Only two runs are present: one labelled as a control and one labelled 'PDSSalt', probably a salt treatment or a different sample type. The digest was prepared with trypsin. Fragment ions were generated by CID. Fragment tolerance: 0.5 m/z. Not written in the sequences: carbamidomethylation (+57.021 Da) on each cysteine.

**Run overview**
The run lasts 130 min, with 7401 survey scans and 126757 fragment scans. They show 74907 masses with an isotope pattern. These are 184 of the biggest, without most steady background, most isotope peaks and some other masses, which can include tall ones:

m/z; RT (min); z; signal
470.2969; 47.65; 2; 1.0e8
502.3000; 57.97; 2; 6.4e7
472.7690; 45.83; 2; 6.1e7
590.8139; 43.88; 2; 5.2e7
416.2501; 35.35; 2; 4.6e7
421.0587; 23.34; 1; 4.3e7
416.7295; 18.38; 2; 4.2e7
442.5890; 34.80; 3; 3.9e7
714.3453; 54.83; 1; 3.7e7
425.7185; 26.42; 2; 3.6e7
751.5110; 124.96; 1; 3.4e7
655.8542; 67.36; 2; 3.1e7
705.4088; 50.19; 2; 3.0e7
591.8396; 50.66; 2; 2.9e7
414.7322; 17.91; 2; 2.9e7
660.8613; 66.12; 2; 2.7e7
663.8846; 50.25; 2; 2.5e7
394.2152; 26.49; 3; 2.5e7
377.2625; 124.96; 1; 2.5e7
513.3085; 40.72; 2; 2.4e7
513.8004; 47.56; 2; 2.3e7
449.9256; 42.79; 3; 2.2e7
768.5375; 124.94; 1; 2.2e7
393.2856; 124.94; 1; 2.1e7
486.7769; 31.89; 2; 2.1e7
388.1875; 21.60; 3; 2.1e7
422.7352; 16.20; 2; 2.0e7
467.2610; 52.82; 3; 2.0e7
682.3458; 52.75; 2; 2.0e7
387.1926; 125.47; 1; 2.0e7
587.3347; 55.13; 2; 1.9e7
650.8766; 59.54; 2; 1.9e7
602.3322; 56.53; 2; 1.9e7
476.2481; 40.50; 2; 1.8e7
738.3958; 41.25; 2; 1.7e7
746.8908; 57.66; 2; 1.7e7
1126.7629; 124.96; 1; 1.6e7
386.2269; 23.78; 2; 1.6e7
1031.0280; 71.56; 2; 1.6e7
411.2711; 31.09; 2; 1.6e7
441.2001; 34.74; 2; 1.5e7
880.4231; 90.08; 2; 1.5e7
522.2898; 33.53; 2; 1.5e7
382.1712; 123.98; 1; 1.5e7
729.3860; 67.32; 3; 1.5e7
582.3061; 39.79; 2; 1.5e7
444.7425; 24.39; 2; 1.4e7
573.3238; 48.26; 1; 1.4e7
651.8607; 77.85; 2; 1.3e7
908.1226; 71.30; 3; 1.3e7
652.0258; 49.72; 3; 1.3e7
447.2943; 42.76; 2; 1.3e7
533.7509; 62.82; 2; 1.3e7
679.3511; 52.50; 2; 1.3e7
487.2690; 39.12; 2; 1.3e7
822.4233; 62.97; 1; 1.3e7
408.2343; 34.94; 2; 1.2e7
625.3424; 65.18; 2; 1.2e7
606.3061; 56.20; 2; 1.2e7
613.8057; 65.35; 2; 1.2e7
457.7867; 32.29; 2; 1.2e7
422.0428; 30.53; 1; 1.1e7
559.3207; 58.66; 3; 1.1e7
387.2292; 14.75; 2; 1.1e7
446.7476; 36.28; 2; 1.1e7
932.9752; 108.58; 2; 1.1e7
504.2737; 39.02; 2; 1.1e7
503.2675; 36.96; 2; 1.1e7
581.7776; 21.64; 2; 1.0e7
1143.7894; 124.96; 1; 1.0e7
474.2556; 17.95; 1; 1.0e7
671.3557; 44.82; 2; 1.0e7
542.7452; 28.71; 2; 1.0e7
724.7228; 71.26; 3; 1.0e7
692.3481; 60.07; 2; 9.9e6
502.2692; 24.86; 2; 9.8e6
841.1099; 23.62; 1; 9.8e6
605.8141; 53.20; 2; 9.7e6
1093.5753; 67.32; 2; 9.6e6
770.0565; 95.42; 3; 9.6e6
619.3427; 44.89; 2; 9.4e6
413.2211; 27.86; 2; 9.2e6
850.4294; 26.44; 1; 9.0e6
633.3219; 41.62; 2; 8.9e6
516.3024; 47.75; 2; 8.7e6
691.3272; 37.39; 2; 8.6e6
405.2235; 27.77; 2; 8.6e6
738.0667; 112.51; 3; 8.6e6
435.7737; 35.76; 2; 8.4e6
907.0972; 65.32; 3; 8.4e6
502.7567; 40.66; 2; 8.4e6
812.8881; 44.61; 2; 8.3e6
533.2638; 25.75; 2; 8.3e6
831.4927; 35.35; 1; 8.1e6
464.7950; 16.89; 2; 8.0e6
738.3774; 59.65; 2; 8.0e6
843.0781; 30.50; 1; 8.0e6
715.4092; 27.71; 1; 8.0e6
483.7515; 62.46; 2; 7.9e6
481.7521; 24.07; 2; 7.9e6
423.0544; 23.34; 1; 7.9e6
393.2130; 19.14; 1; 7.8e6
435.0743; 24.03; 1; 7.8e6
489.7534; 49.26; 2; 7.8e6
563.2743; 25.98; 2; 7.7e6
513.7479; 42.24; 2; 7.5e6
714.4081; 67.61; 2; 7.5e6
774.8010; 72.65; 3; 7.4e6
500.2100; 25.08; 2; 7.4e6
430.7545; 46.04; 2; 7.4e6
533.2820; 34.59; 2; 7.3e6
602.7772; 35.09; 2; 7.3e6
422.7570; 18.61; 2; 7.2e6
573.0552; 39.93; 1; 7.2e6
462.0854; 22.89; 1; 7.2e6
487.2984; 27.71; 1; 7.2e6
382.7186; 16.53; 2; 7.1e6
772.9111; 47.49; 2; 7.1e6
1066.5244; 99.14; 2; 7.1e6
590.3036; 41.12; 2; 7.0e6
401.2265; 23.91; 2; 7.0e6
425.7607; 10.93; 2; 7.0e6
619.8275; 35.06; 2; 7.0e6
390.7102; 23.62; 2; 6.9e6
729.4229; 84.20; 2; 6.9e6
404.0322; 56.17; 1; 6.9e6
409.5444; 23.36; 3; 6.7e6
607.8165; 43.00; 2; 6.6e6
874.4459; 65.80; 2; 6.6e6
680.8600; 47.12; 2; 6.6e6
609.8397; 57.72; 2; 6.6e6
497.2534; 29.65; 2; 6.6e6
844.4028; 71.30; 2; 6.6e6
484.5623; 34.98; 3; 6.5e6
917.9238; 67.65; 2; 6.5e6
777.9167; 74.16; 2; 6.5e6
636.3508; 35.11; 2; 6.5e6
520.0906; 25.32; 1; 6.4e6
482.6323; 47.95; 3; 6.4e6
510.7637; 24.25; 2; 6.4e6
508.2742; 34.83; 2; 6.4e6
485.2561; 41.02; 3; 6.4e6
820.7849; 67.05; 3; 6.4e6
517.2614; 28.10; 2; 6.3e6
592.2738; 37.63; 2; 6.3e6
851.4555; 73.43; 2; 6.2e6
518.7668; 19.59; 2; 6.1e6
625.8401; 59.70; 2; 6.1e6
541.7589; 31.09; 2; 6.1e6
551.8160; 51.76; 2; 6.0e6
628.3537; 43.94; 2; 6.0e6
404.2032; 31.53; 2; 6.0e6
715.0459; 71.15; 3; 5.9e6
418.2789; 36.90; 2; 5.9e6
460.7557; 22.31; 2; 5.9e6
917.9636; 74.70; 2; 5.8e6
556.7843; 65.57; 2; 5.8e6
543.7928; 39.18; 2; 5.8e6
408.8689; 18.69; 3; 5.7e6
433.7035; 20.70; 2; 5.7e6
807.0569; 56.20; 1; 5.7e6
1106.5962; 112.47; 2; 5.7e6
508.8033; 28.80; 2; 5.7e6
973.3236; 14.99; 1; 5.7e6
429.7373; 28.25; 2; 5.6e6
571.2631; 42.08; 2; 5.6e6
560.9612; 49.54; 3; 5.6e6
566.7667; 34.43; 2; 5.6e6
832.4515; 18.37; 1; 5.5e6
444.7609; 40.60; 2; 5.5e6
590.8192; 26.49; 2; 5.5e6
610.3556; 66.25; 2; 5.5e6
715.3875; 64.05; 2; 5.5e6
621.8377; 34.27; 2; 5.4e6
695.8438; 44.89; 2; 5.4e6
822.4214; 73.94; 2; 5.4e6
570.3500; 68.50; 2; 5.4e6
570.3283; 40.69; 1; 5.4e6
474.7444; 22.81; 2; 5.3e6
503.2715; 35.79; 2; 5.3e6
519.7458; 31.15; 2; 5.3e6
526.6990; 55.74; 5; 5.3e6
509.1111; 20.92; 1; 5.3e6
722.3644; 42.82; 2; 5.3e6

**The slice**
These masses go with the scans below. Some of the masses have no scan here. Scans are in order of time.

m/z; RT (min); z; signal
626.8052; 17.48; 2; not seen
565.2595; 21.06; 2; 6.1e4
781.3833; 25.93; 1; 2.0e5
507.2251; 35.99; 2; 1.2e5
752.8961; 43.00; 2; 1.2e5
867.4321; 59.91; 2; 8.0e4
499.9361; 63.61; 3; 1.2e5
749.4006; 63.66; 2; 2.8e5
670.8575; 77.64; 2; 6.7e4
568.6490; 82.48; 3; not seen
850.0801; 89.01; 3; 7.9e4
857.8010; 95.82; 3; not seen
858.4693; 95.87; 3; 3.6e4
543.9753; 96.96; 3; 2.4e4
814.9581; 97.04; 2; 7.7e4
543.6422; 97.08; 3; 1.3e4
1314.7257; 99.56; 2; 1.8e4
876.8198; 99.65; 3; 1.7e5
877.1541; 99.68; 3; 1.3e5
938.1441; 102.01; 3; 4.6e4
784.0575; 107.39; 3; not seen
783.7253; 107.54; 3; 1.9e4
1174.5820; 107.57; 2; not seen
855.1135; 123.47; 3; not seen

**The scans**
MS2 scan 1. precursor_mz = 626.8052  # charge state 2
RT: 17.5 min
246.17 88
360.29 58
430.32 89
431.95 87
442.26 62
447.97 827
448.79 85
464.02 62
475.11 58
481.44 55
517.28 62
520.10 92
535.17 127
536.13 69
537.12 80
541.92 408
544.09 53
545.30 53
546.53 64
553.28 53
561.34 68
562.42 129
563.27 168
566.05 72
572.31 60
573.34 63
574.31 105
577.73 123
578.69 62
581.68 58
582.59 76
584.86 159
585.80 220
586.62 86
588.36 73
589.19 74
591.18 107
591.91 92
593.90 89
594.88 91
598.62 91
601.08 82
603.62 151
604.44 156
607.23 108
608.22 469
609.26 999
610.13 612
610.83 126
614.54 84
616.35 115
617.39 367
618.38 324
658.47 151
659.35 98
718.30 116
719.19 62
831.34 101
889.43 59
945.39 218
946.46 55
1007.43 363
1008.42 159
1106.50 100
Match: GIHNLNEDNAR
ID confidence: almost certain
Matched peaks: 541.92 y9^2, 617.39 prec-H2O^2, 1007.43 b9, 945.39 y8, 1008.42 b9 iso1, 535.17 b5, 718.30 y6, 831.34 y7, 246.17 y2, 719.19 y6 iso1, 517.28 b5-H2O, 475.11 y4, 360.29 y3, 946.46 y8 iso1

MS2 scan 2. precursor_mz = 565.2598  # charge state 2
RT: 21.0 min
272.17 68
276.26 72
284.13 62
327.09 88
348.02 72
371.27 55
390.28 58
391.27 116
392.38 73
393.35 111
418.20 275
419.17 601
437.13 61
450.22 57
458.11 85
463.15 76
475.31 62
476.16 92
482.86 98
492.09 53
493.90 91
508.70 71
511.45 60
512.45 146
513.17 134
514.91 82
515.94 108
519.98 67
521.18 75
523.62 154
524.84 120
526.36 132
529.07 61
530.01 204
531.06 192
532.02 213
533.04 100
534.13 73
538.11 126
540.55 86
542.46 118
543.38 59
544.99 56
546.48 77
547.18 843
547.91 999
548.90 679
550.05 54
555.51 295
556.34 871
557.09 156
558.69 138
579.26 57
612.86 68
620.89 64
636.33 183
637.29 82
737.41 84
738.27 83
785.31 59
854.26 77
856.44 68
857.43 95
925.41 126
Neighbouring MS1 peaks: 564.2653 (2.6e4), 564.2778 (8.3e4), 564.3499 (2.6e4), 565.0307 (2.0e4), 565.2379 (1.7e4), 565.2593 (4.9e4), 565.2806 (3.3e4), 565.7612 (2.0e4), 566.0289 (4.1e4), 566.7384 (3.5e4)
Match: GFSTTGSTDTR
ID confidence: highly likely
Matched peaks: 556.34 prec-H2O^2, 636.33 y6, 925.41 y9, 391.27 y3, 393.35 b4, 476.16 b5-H2O, 737.41 y7, 637.29 y6 iso1, 854.26 b9, 276.26 y2, 475.31 y4-NH3, 579.26 y5, 492.09 y4

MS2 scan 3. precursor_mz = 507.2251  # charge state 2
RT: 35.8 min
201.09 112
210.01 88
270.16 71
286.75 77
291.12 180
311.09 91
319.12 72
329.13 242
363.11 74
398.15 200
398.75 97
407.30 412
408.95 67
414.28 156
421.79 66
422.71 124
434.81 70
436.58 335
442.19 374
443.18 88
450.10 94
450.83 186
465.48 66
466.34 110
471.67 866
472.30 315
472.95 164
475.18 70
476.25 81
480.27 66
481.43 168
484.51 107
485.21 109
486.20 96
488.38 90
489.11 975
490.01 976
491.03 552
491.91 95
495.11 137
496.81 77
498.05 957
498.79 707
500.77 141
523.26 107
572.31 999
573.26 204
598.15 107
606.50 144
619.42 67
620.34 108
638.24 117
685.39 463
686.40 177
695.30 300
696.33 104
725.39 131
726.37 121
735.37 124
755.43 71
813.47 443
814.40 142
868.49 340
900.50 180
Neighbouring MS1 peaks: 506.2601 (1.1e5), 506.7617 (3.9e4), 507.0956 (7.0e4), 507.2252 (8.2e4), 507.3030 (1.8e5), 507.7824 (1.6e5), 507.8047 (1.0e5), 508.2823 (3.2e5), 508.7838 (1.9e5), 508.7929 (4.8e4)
Match: GGGFGDSGFGR
ID confidence: almost certain
Matched peaks: 498.05 prec-H2O^2, 695.30 y7, 291.12 a4, 638.24 y6, 523.26 y5, 696.33 y7 iso1, 319.12 b4, 421.79 y8^2

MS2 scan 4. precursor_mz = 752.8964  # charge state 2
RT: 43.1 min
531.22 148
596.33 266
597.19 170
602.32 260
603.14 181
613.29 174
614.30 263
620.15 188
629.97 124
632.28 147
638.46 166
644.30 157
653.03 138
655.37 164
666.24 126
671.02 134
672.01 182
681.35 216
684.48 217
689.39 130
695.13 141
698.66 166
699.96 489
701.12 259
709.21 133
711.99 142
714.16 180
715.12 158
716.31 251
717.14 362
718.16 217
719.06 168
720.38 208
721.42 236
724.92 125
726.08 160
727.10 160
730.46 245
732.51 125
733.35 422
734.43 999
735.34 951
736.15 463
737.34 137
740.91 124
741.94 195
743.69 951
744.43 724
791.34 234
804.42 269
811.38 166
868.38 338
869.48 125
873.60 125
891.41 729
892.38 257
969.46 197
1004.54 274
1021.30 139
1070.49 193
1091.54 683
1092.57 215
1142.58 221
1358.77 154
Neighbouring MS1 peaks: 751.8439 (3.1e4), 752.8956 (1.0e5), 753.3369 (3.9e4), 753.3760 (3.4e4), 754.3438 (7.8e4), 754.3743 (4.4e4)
Match: VTNVSLSATEQDIK
ID confidence: almost certain
Matched peaks: 743.69 prec-H2O^2, 891.41 y8, 1091.54 y10, 733.35 y6, 1004.54 y9, 804.42 y7, 596.33 b6-H2O, 614.30 b6, 892.38 y8 iso1, 716.31 y6-NH3, 1092.57 y10 iso1, 1358.77 b13, 632.28 y5, 653.03 y12^2

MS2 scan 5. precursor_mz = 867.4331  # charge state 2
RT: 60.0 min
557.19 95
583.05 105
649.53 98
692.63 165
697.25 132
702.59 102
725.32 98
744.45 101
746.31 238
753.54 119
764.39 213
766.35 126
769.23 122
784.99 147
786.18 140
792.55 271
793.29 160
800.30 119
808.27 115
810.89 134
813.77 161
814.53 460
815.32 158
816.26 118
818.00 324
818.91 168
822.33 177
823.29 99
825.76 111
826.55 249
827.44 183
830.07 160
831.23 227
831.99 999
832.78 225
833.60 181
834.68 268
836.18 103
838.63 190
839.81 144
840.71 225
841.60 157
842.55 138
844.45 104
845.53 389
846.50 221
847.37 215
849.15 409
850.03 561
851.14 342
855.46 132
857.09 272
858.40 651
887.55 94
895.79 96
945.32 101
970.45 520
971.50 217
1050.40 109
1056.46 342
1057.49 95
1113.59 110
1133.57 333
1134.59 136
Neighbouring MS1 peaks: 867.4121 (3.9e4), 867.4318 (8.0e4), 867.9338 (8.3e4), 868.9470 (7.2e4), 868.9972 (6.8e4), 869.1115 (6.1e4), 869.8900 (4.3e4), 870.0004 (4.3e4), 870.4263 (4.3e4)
Match: LDVDGTYVGPDEAAALK
ID confidence: highly likely
Matched peaks: 858.40 prec-H2O^2, 970.45 y10, 814.53 y8, 1133.57 y11, 746.31 b7-H2O, 971.50 y10 iso1, 764.39 b7, 1134.59 y11 iso1

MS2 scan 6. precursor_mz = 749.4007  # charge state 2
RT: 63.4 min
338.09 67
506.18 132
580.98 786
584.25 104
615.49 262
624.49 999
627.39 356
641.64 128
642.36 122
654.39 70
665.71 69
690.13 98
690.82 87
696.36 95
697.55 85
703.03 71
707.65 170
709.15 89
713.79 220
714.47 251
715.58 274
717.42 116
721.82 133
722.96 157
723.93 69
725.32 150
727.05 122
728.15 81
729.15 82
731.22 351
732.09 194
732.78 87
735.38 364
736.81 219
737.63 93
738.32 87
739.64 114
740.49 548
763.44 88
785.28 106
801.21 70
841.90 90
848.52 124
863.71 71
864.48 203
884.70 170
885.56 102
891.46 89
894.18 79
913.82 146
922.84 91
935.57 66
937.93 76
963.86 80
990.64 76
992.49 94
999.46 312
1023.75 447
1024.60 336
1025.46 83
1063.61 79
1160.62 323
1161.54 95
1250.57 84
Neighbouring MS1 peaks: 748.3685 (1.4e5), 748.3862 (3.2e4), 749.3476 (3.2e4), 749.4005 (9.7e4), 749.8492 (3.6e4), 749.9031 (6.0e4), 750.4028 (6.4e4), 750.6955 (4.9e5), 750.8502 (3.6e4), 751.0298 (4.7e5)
Match: SYSPSQIGAFVLTK
ID confidence: almost certain
Matched peaks: 624.49 y12^2, 580.98 y11^2, 740.49 prec-H2O^2, 735.38 y7, 1160.62 y11, 848.52 y8, 717.42 y7-H2O, 1161.54 y11 iso1, 891.46 b9, 763.44 b7, 1250.57 b12, 1063.61 y10, 338.09 b3

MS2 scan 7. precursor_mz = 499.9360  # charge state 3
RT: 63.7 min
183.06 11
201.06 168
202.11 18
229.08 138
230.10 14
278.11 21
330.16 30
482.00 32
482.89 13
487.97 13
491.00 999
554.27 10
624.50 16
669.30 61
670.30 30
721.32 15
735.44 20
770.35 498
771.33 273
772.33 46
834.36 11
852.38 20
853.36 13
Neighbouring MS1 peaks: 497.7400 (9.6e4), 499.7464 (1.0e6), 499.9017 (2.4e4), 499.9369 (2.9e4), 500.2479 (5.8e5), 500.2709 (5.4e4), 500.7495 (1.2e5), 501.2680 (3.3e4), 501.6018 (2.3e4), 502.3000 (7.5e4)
Match: SYSPSQIGAFVLTK
ID confidence: about even
Matched peaks: 735.44 y7

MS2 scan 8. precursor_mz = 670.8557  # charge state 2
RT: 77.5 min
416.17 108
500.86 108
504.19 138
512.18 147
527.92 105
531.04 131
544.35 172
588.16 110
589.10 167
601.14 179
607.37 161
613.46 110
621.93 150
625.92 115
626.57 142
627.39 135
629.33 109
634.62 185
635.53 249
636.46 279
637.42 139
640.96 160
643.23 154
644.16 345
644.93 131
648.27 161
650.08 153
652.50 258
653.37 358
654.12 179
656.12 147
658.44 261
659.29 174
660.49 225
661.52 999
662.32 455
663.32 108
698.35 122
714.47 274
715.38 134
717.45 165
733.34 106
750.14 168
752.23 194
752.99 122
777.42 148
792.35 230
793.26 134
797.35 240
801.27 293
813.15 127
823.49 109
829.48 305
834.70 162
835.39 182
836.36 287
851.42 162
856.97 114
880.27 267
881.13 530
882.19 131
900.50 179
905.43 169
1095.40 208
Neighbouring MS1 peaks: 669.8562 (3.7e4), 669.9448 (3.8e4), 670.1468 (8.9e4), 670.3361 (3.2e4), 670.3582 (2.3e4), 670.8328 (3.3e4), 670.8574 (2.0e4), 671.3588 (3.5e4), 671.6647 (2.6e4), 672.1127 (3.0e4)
Match: [Gln->pyro-Glu]-QESLADAVQGIVK
ID confidence: almost certain
Matched peaks: 661.52 prec-H2O^2, 829.48 y8, 714.47 y7, 797.35 b8, 900.50 y9, 544.35 y5, 512.18 b5, 715.38 y7 iso1, 698.35 b7, 416.17 y4

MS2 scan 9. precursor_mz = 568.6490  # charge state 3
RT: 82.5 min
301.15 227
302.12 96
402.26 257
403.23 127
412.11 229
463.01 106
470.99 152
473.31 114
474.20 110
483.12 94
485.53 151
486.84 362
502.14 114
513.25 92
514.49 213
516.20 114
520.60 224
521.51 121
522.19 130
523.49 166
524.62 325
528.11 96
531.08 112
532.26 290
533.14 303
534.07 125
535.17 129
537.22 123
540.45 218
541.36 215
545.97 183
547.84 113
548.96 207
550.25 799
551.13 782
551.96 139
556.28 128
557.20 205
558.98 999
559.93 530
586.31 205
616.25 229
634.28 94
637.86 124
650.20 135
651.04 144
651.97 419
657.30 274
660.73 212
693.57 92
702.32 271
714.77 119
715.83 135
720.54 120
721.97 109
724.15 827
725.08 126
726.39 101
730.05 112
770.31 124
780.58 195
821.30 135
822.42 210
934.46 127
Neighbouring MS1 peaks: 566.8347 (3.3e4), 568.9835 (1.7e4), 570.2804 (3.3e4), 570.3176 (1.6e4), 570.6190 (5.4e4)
Match: GSIFSNIGSALALATGPK
ID confidence: almost certain
Matched peaks: 724.15 y15^2, 550.25 y12^2, 651.97 b14^2, 524.62 b11^2, 657.30 y7, 702.32 b15^2 or b7-NH3, 402.26 y4, 301.15 y3, 586.31 y6, 780.58 y16^2, 934.46 b10, 770.31 y8, 473.31 y5

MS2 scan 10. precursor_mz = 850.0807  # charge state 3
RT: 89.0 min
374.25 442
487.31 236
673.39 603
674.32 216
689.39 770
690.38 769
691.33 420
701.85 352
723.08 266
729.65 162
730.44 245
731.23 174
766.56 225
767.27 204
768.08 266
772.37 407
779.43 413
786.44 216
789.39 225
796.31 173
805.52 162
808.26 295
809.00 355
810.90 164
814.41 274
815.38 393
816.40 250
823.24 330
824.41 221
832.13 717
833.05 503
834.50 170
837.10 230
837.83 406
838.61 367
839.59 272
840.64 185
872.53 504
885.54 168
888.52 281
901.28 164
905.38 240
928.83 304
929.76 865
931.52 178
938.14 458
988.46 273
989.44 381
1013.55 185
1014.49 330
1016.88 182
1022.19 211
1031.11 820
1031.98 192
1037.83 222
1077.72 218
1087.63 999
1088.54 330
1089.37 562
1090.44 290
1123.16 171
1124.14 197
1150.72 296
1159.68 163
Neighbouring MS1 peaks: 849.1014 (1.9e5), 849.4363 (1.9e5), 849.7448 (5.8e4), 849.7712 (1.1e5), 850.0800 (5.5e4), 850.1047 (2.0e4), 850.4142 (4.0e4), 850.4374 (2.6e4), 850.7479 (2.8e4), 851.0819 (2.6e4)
Match: EAINSCTEALSIDEELVDALAQR at M+1
ID confidence: highly likely
Matched peaks: 1087.63 b20^2, 1031.11 b19^2, 832.13 b15^2, 673.39 y6, 1089.37 b10, 938.14 b17^2, 374.25 y3, 772.37 y7, 1014.49 y9, 1090.44 b10 iso1, 888.52 b16^2, 905.38 b8, 487.31 y4, 786.44 y14^2, 674.32 y6 iso1, 767.27 b14^2, 1016.88 y18^2, 1123.16 b21^2, 885.54 y8

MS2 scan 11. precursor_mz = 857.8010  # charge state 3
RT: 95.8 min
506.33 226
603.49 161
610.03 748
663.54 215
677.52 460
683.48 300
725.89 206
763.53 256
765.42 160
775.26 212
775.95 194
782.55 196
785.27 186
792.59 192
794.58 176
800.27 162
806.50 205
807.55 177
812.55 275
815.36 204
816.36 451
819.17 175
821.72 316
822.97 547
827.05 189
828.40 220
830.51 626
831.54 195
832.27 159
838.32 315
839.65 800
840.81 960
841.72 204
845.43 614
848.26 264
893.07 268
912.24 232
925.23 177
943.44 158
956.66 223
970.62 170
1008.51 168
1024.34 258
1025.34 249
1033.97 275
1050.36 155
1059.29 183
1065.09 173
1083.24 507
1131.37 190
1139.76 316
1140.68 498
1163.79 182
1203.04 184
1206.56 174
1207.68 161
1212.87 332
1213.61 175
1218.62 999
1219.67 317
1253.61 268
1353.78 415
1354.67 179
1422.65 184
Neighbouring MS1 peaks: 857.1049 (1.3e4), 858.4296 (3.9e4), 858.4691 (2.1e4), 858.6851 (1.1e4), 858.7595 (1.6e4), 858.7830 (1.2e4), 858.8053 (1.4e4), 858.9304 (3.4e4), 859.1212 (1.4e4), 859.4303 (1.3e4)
Match: LYEGKEPIEFFPIFQNLVIFK
ID confidence: almost certain
Matched peaks: 1218.62 y10, 610.03 y10^2, 1083.24 b18^2, 677.52 b11^2, 1353.78 b11, 1219.67 y10 iso1, 1139.76 b19^2, 821.72 y13^2, 683.48 y11^2, 1033.97 b17^2, 506.33 y4, 725.89 b12^2, 782.55 b13^2, 1354.67 b11 iso1, 1213.61 b20^2, 1206.56 b10, 1008.51 y8, 1207.68 b10 iso1

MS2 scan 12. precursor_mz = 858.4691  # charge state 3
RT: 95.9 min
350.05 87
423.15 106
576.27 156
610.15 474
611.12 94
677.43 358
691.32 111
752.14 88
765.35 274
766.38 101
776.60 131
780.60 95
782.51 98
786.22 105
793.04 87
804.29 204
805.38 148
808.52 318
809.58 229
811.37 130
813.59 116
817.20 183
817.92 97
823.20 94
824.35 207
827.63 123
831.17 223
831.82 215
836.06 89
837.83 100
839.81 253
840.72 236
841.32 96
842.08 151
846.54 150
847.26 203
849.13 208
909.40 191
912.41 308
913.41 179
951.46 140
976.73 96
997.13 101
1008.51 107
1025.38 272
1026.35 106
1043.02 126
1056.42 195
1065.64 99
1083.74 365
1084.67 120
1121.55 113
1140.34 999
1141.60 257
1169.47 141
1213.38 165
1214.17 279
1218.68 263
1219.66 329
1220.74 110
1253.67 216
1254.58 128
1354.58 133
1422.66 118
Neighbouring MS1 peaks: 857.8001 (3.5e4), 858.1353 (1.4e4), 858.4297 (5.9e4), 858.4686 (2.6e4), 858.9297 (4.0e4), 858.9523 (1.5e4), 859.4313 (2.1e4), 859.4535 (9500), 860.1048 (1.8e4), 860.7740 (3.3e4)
Match: LYEGKEPIEFFPIFQNLVIFK at M+2
ID confidence: about even
Matched peaks: 610.15 y10^2, 1083.74 y18^2, 677.43 b11^2, 912.41 b8-H2O, 1218.68 y10, 913.41 b8-H2O iso1, 1213.38 b20^2, 1121.55 y9, 1008.51 y8, 782.51 b13^2

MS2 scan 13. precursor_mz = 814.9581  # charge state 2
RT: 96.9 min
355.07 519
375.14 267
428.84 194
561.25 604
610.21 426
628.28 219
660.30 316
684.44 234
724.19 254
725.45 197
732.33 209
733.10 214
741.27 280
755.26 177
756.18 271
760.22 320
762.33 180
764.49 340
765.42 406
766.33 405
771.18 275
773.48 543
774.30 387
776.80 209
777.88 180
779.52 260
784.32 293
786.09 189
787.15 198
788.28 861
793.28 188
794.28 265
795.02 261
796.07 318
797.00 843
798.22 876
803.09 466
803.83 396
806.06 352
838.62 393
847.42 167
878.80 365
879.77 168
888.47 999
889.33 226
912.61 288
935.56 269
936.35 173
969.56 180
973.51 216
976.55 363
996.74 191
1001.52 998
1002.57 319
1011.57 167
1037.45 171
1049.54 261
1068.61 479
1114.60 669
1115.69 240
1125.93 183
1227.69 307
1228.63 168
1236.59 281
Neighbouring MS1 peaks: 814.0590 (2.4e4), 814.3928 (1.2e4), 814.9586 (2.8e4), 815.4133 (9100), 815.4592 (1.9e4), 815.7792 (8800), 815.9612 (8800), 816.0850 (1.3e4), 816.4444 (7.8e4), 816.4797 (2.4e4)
Match: SEGQLLLDLVSVLDK
ID confidence: almost certain
Matched peaks: 888.47 y8, 1001.52 y9, 1114.60 y10, 561.25 y5, 773.48 y7, 1068.61 b10, 610.21 b6-H2O, 806.06 prec-H2O^2, 1002.57 y9 iso1, 660.30 y6, 1227.69 y11, 1236.59 b12-H2O, 741.27 b7, 375.14 y3, 1115.69 y10 iso1, 889.33 y8 iso1, 628.28 b6, 969.56 b9, 1228.63 y11 iso1

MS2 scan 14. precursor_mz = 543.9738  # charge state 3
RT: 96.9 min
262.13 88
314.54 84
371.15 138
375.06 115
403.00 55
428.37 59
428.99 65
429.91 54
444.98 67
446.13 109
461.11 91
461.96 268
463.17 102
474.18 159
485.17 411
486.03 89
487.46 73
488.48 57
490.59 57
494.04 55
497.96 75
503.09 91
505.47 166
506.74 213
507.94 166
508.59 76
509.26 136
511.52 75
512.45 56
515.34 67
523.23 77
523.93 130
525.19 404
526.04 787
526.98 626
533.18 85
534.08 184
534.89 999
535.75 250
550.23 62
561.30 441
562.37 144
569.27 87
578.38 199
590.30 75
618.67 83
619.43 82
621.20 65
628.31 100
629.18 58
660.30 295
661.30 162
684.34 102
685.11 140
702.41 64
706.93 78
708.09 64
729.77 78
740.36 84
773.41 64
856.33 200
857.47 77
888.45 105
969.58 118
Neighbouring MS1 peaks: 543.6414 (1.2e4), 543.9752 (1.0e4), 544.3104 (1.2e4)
Match: SEGQLLLDLVSVLDK at M+1
ID confidence: highly likely
Matched peaks: 534.89 b10^2, 526.04 b10-H2O^2, 561.30 y5, 485.17 b9^2, 660.30 y6, 856.33 b8, 578.38 b11^2, 661.30 y6 iso1, 474.18 y4, 562.37 y5 iso1, 371.15 b7^2, 969.58 b9, 375.06 y3, 888.45 y8, 684.34 b13^2, 628.31 b6 or b12^2, 262.13 y2, 569.27 b11-H2O^2, 706.93 y13^2, 857.47 b8 iso1, 773.41 y7

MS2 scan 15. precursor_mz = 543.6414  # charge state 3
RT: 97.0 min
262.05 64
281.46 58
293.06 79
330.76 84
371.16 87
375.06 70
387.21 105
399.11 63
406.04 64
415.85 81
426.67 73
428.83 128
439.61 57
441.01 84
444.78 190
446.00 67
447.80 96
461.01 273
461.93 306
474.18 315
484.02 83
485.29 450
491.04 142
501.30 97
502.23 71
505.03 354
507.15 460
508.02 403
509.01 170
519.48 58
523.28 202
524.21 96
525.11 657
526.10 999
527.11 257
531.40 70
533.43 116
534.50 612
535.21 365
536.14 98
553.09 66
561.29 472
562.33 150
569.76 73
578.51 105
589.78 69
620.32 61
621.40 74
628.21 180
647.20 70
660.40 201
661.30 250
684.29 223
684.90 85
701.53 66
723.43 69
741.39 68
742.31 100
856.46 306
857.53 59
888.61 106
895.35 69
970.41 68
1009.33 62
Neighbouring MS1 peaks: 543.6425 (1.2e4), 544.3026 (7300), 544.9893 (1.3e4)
Same neutral mass as scan 13, at another charge and at about the same time. The peaks in common include scan 13's b6, b7, y3, y5, y6 and y8.
Match: SEGQLLLDLVSVLDK
ID confidence: almost certain
Matched peaks: 534.50 b10^2, 561.29 y5, 485.29 b9^2, 474.18 y4, 856.46 b8, 684.29 b13^2, 660.40 y6, 444.78 y8^2, 628.21 b6, 562.33 y5 iso1, 428.83 b8^2, 888.61 y8, 387.21 y7^2, 578.51 b11^2, 742.31 b14^2, 501.30 y9^2, 371.16 b7^2, 330.76 y6^2, 375.06 y3, 723.43 b7-H2O, 741.39 b7, 262.05 y2, 857.53 b8 iso1

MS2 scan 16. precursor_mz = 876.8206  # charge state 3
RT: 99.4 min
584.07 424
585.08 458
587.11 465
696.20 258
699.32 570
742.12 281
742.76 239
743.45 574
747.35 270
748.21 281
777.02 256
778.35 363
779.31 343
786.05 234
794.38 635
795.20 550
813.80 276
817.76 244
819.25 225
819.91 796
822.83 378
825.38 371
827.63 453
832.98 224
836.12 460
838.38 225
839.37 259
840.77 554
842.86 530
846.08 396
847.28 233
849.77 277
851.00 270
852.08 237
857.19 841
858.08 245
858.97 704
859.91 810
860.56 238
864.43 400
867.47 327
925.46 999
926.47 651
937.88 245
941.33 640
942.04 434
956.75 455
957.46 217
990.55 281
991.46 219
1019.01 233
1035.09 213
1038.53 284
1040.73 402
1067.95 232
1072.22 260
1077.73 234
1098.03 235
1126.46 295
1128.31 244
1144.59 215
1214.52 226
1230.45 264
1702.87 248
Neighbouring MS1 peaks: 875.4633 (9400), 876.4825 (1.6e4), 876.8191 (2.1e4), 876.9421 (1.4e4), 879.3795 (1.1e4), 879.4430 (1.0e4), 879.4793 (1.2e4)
Match: AYVTLQAPLSVSPDIFPIGAILGER at M+1
ID confidence: highly likely
Matched peaks: 925.46 y9, 926.47 y9 iso1, 941.33 y18^2, 699.32 y13^2, 587.11 y5, 836.12 y16^2, 1040.73 y20^2, 778.35 b15^2, 747.35 b7, 1702.87 b16, 742.76 y14^2, 1077.73 b21^2, 957.46 b9

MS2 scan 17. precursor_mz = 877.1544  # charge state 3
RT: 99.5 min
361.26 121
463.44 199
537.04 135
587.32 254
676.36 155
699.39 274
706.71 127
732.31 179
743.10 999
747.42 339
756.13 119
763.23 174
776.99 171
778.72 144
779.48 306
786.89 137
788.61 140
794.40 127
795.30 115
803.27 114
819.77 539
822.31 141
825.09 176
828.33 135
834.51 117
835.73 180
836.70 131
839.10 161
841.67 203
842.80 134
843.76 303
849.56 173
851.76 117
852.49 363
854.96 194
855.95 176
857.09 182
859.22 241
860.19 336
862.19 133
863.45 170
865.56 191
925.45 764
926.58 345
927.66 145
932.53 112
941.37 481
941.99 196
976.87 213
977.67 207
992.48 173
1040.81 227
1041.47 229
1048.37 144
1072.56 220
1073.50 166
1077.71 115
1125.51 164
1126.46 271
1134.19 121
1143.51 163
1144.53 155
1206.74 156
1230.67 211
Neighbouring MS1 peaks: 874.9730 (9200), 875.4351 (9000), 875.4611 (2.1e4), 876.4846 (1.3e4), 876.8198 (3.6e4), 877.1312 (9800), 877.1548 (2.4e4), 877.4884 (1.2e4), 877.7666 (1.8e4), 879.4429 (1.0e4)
Match: AYVTLQAPLSVSPDIFPIGAILGER at M+2
ID confidence: highly likely
Matched peaks: 743.10 y14^2, 925.45 y9, 941.37 y18^2, 926.58 y9 iso1, 747.42 b7, 699.39 y13^2, 587.32 y5, 1040.81 y20^2, 1072.56 y10, 1230.67 b12, 463.44 y9^2, 1073.50 y10 iso1, 676.36 b6, 828.33 y8, 1134.19 b22^2, 361.26 y3, 1077.71 b21^2

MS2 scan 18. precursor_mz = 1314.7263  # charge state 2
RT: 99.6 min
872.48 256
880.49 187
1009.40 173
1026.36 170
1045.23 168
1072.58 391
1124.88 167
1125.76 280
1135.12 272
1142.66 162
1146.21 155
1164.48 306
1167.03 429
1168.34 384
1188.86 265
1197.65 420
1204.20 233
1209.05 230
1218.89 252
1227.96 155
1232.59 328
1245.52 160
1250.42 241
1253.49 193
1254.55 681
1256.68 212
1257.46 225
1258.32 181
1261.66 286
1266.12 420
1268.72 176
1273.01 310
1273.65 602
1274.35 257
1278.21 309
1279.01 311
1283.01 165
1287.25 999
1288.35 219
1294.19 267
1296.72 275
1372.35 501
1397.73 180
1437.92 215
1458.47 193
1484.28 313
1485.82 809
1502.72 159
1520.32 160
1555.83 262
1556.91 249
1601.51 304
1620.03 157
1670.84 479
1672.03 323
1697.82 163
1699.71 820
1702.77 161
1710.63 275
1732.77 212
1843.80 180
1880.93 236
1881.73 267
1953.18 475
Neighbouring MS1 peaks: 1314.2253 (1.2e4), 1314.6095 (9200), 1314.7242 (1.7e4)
Match: AYVTLQAPLSVSPDIFPIGAILGER at M+1
ID confidence: about even
Could also be: LQVRDVLNWSYGAVVGAIRDAVAR - less likely
Different peptides fit this precursor.
Matched peaks for the first candidate: 1670.84 y16, 1197.65 y23^2, 1072.58 y10, 1672.03 y16 iso1, 1279.01 y24^2, 1125.76 b11-H2O, 1555.83 b15, 1556.91 b15 iso1, 1880.93 y18, 1397.73 y13, 1702.77 b16

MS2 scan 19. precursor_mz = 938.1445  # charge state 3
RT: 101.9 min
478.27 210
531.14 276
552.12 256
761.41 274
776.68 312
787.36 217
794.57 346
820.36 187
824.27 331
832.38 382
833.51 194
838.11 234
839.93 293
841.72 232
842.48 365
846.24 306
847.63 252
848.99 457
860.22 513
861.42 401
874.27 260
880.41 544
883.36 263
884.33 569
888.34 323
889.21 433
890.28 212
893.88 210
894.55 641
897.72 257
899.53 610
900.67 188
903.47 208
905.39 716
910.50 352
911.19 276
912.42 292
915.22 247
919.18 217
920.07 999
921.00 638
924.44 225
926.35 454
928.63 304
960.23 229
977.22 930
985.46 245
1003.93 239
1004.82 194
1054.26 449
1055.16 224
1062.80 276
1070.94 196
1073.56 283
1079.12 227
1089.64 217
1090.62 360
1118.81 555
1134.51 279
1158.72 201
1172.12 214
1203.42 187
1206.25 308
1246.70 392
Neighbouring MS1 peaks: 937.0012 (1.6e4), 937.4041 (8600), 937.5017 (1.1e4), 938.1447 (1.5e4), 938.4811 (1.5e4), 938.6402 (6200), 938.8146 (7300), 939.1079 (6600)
Match: SASVDEVTAPGALALDLIEQAETEVQR
ID confidence: highly likely
Matched peaks: 977.22 y18^2, 860.22 b9, 1246.70 b25-H2O^2, 832.38 y7, 1206.25 b24^2, 928.63 y17^2, 531.14 y4, 761.41 y6, 1089.64 y9, 833.51 y7 iso1

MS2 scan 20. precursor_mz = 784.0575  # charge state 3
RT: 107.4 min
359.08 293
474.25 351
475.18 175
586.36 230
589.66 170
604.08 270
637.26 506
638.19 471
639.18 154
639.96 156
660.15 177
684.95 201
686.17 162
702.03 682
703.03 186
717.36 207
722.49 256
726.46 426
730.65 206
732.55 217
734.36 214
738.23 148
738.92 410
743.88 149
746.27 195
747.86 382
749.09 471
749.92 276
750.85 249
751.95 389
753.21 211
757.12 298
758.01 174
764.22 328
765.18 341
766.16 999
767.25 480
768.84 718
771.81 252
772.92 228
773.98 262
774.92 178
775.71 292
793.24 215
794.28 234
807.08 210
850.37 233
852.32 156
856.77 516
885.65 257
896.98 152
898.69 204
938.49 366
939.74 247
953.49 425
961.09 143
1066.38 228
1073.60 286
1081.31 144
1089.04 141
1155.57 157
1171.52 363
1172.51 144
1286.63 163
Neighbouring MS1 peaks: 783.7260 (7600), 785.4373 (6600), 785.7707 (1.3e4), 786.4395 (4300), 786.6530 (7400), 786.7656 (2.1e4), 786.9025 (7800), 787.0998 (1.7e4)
Match: DSQILDSLEAVLDVGGVYDPSR at M+2
ID confidence: more likely than not
Could also be: DSQ[Deamidated]ILDSLEAVLDVGGVYDPSR at M+1 - less likely
A deamidated peptide is hard to tell from a heavier isotope of the unmodified one.
Matched peaks for the first candidate: 856.77 b17^2, 637.26 y5, 738.92 y14^2, 1171.52 b11, 474.25 y4, 359.08 y3, 1073.60 y20^2, 850.37 y8, 586.36 b11^2, 793.24 y7, 807.08 b16^2, 589.66 y11^2, 1172.51 b11 iso1

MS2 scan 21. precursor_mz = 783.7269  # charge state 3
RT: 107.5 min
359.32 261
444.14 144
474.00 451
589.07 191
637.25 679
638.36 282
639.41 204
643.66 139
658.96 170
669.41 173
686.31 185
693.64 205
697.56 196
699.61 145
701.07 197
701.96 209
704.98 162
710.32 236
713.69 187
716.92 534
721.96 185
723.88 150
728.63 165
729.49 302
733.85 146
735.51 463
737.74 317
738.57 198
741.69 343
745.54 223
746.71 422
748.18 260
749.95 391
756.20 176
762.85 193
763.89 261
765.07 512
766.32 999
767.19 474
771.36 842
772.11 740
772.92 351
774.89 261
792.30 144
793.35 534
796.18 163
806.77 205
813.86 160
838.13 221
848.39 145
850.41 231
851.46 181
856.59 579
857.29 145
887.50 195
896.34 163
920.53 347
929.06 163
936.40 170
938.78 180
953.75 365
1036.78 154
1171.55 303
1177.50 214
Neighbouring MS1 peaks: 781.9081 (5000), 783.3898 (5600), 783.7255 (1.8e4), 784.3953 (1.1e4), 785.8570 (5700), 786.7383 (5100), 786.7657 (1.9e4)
Match: DSQILDSLEAVLDVGGVYDPSR at M+1
ID confidence: highly likely
Matched peaks: 637.25 y5, 856.59 b17^2, 793.35 y7, 474.00 y4, 749.95 b14^2, 1171.55 b11, 638.36 y5 iso1, 359.32 y3, 850.41 y8, 1177.50 y11, 896.34 y17^2, 929.06 b18-H2O^2, 444.14 b4

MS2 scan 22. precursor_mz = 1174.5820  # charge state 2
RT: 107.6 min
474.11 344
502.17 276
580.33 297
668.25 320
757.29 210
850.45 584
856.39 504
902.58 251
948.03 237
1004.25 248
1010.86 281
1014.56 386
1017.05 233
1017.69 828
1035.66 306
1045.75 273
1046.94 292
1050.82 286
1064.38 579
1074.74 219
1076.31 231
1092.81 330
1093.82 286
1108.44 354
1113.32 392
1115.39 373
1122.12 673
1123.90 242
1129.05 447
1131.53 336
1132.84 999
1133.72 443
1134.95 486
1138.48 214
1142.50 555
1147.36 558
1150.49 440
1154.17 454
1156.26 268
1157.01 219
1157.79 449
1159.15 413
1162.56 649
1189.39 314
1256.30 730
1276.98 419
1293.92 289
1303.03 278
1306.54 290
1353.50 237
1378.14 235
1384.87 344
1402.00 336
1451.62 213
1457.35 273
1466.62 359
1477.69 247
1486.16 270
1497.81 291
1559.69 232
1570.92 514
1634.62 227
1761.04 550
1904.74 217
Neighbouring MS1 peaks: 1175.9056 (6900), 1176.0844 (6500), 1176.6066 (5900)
Match: DSQILDSLEAVLDVGGVYDPSR
ID confidence: about even
Matched peaks: 850.45 y8, 1064.38 y10, 474.11 y4, 580.33 y11-H2O^2, 1904.74 y18

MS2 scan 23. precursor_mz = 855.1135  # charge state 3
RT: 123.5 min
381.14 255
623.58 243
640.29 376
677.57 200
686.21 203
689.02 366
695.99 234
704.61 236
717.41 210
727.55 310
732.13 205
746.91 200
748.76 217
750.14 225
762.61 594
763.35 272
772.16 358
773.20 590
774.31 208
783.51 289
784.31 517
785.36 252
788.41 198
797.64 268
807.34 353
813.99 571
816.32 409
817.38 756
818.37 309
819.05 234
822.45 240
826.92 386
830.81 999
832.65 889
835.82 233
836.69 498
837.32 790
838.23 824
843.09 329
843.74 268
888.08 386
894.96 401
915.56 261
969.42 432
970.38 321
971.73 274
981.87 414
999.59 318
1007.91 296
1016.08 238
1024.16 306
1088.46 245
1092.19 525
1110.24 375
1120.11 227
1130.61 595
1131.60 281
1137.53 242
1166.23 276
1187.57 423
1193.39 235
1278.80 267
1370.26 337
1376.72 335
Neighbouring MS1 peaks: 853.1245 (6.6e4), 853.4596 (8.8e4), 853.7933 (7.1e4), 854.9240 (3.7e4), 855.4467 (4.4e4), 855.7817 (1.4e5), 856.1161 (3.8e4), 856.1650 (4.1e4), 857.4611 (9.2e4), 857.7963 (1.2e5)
Match: AALAEFISTLIFVFAGQGSGMAFSK
ID confidence: highly likely
Matched peaks: 830.81 y16^2, 1130.61 b11, 762.61 b14^2, 1092.19 b22^2, 784.31 y8, 969.42 y10, 1187.57 y12, 826.92 b16^2, 640.29 y6, 689.02 b13^2, 1376.72 b13, 970.38 y10 iso1, 1131.60 b11 iso1, 915.56 y18-H2O^2, 381.14 y3, 717.41 y14^2

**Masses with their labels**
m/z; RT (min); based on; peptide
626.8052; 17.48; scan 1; GIHNLNEDNAR
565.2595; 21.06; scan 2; GFSTTGSTDTR
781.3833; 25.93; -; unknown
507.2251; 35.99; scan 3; GGGFGDSGFGR
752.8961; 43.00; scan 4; VTNVSLSATEQDIK
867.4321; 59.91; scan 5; LDVDGTYVGPDEAAALK
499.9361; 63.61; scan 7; SYSPSQIGAFVLTK (uncertain)
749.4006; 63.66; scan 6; SYSPSQIGAFVLTK
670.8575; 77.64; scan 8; [Gln->pyro-Glu]-QESLADAVQGIVK
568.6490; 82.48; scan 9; GSIFSNIGSALALATGPK
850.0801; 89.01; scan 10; EAINSCTEALSIDEELVDALAQR at M+1
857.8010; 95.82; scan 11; LYEGKEPIEFFPIFQNLVIFK
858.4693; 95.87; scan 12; LYEGKEPIEFFPIFQNLVIFK at M+2 (uncertain)
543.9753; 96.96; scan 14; SEGQLLLDLVSVLDK at M+1
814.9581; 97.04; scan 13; SEGQLLLDLVSVLDK
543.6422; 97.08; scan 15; SEGQLLLDLVSVLDK
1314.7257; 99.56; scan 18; AYVTLQAPLSVSPDIFPIGAILGER at M+1 (only a guess)
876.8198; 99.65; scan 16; AYVTLQAPLSVSPDIFPIGAILGER at M+1
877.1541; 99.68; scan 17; AYVTLQAPLSVSPDIFPIGAILGER at M+2
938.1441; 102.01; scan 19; SASVDEVTAPGALALDLIEQAETEVQR
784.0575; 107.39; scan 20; DSQILDSLEAVLDVGGVYDPSR at M+2 (uncertain)
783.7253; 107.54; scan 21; DSQILDSLEAVLDVGGVYDPSR at M+1
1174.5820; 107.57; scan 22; DSQILDSLEAVLDVGGVYDPSR (uncertain)
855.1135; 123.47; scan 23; AALAEFISTLIFVFAGQGSGMAFSK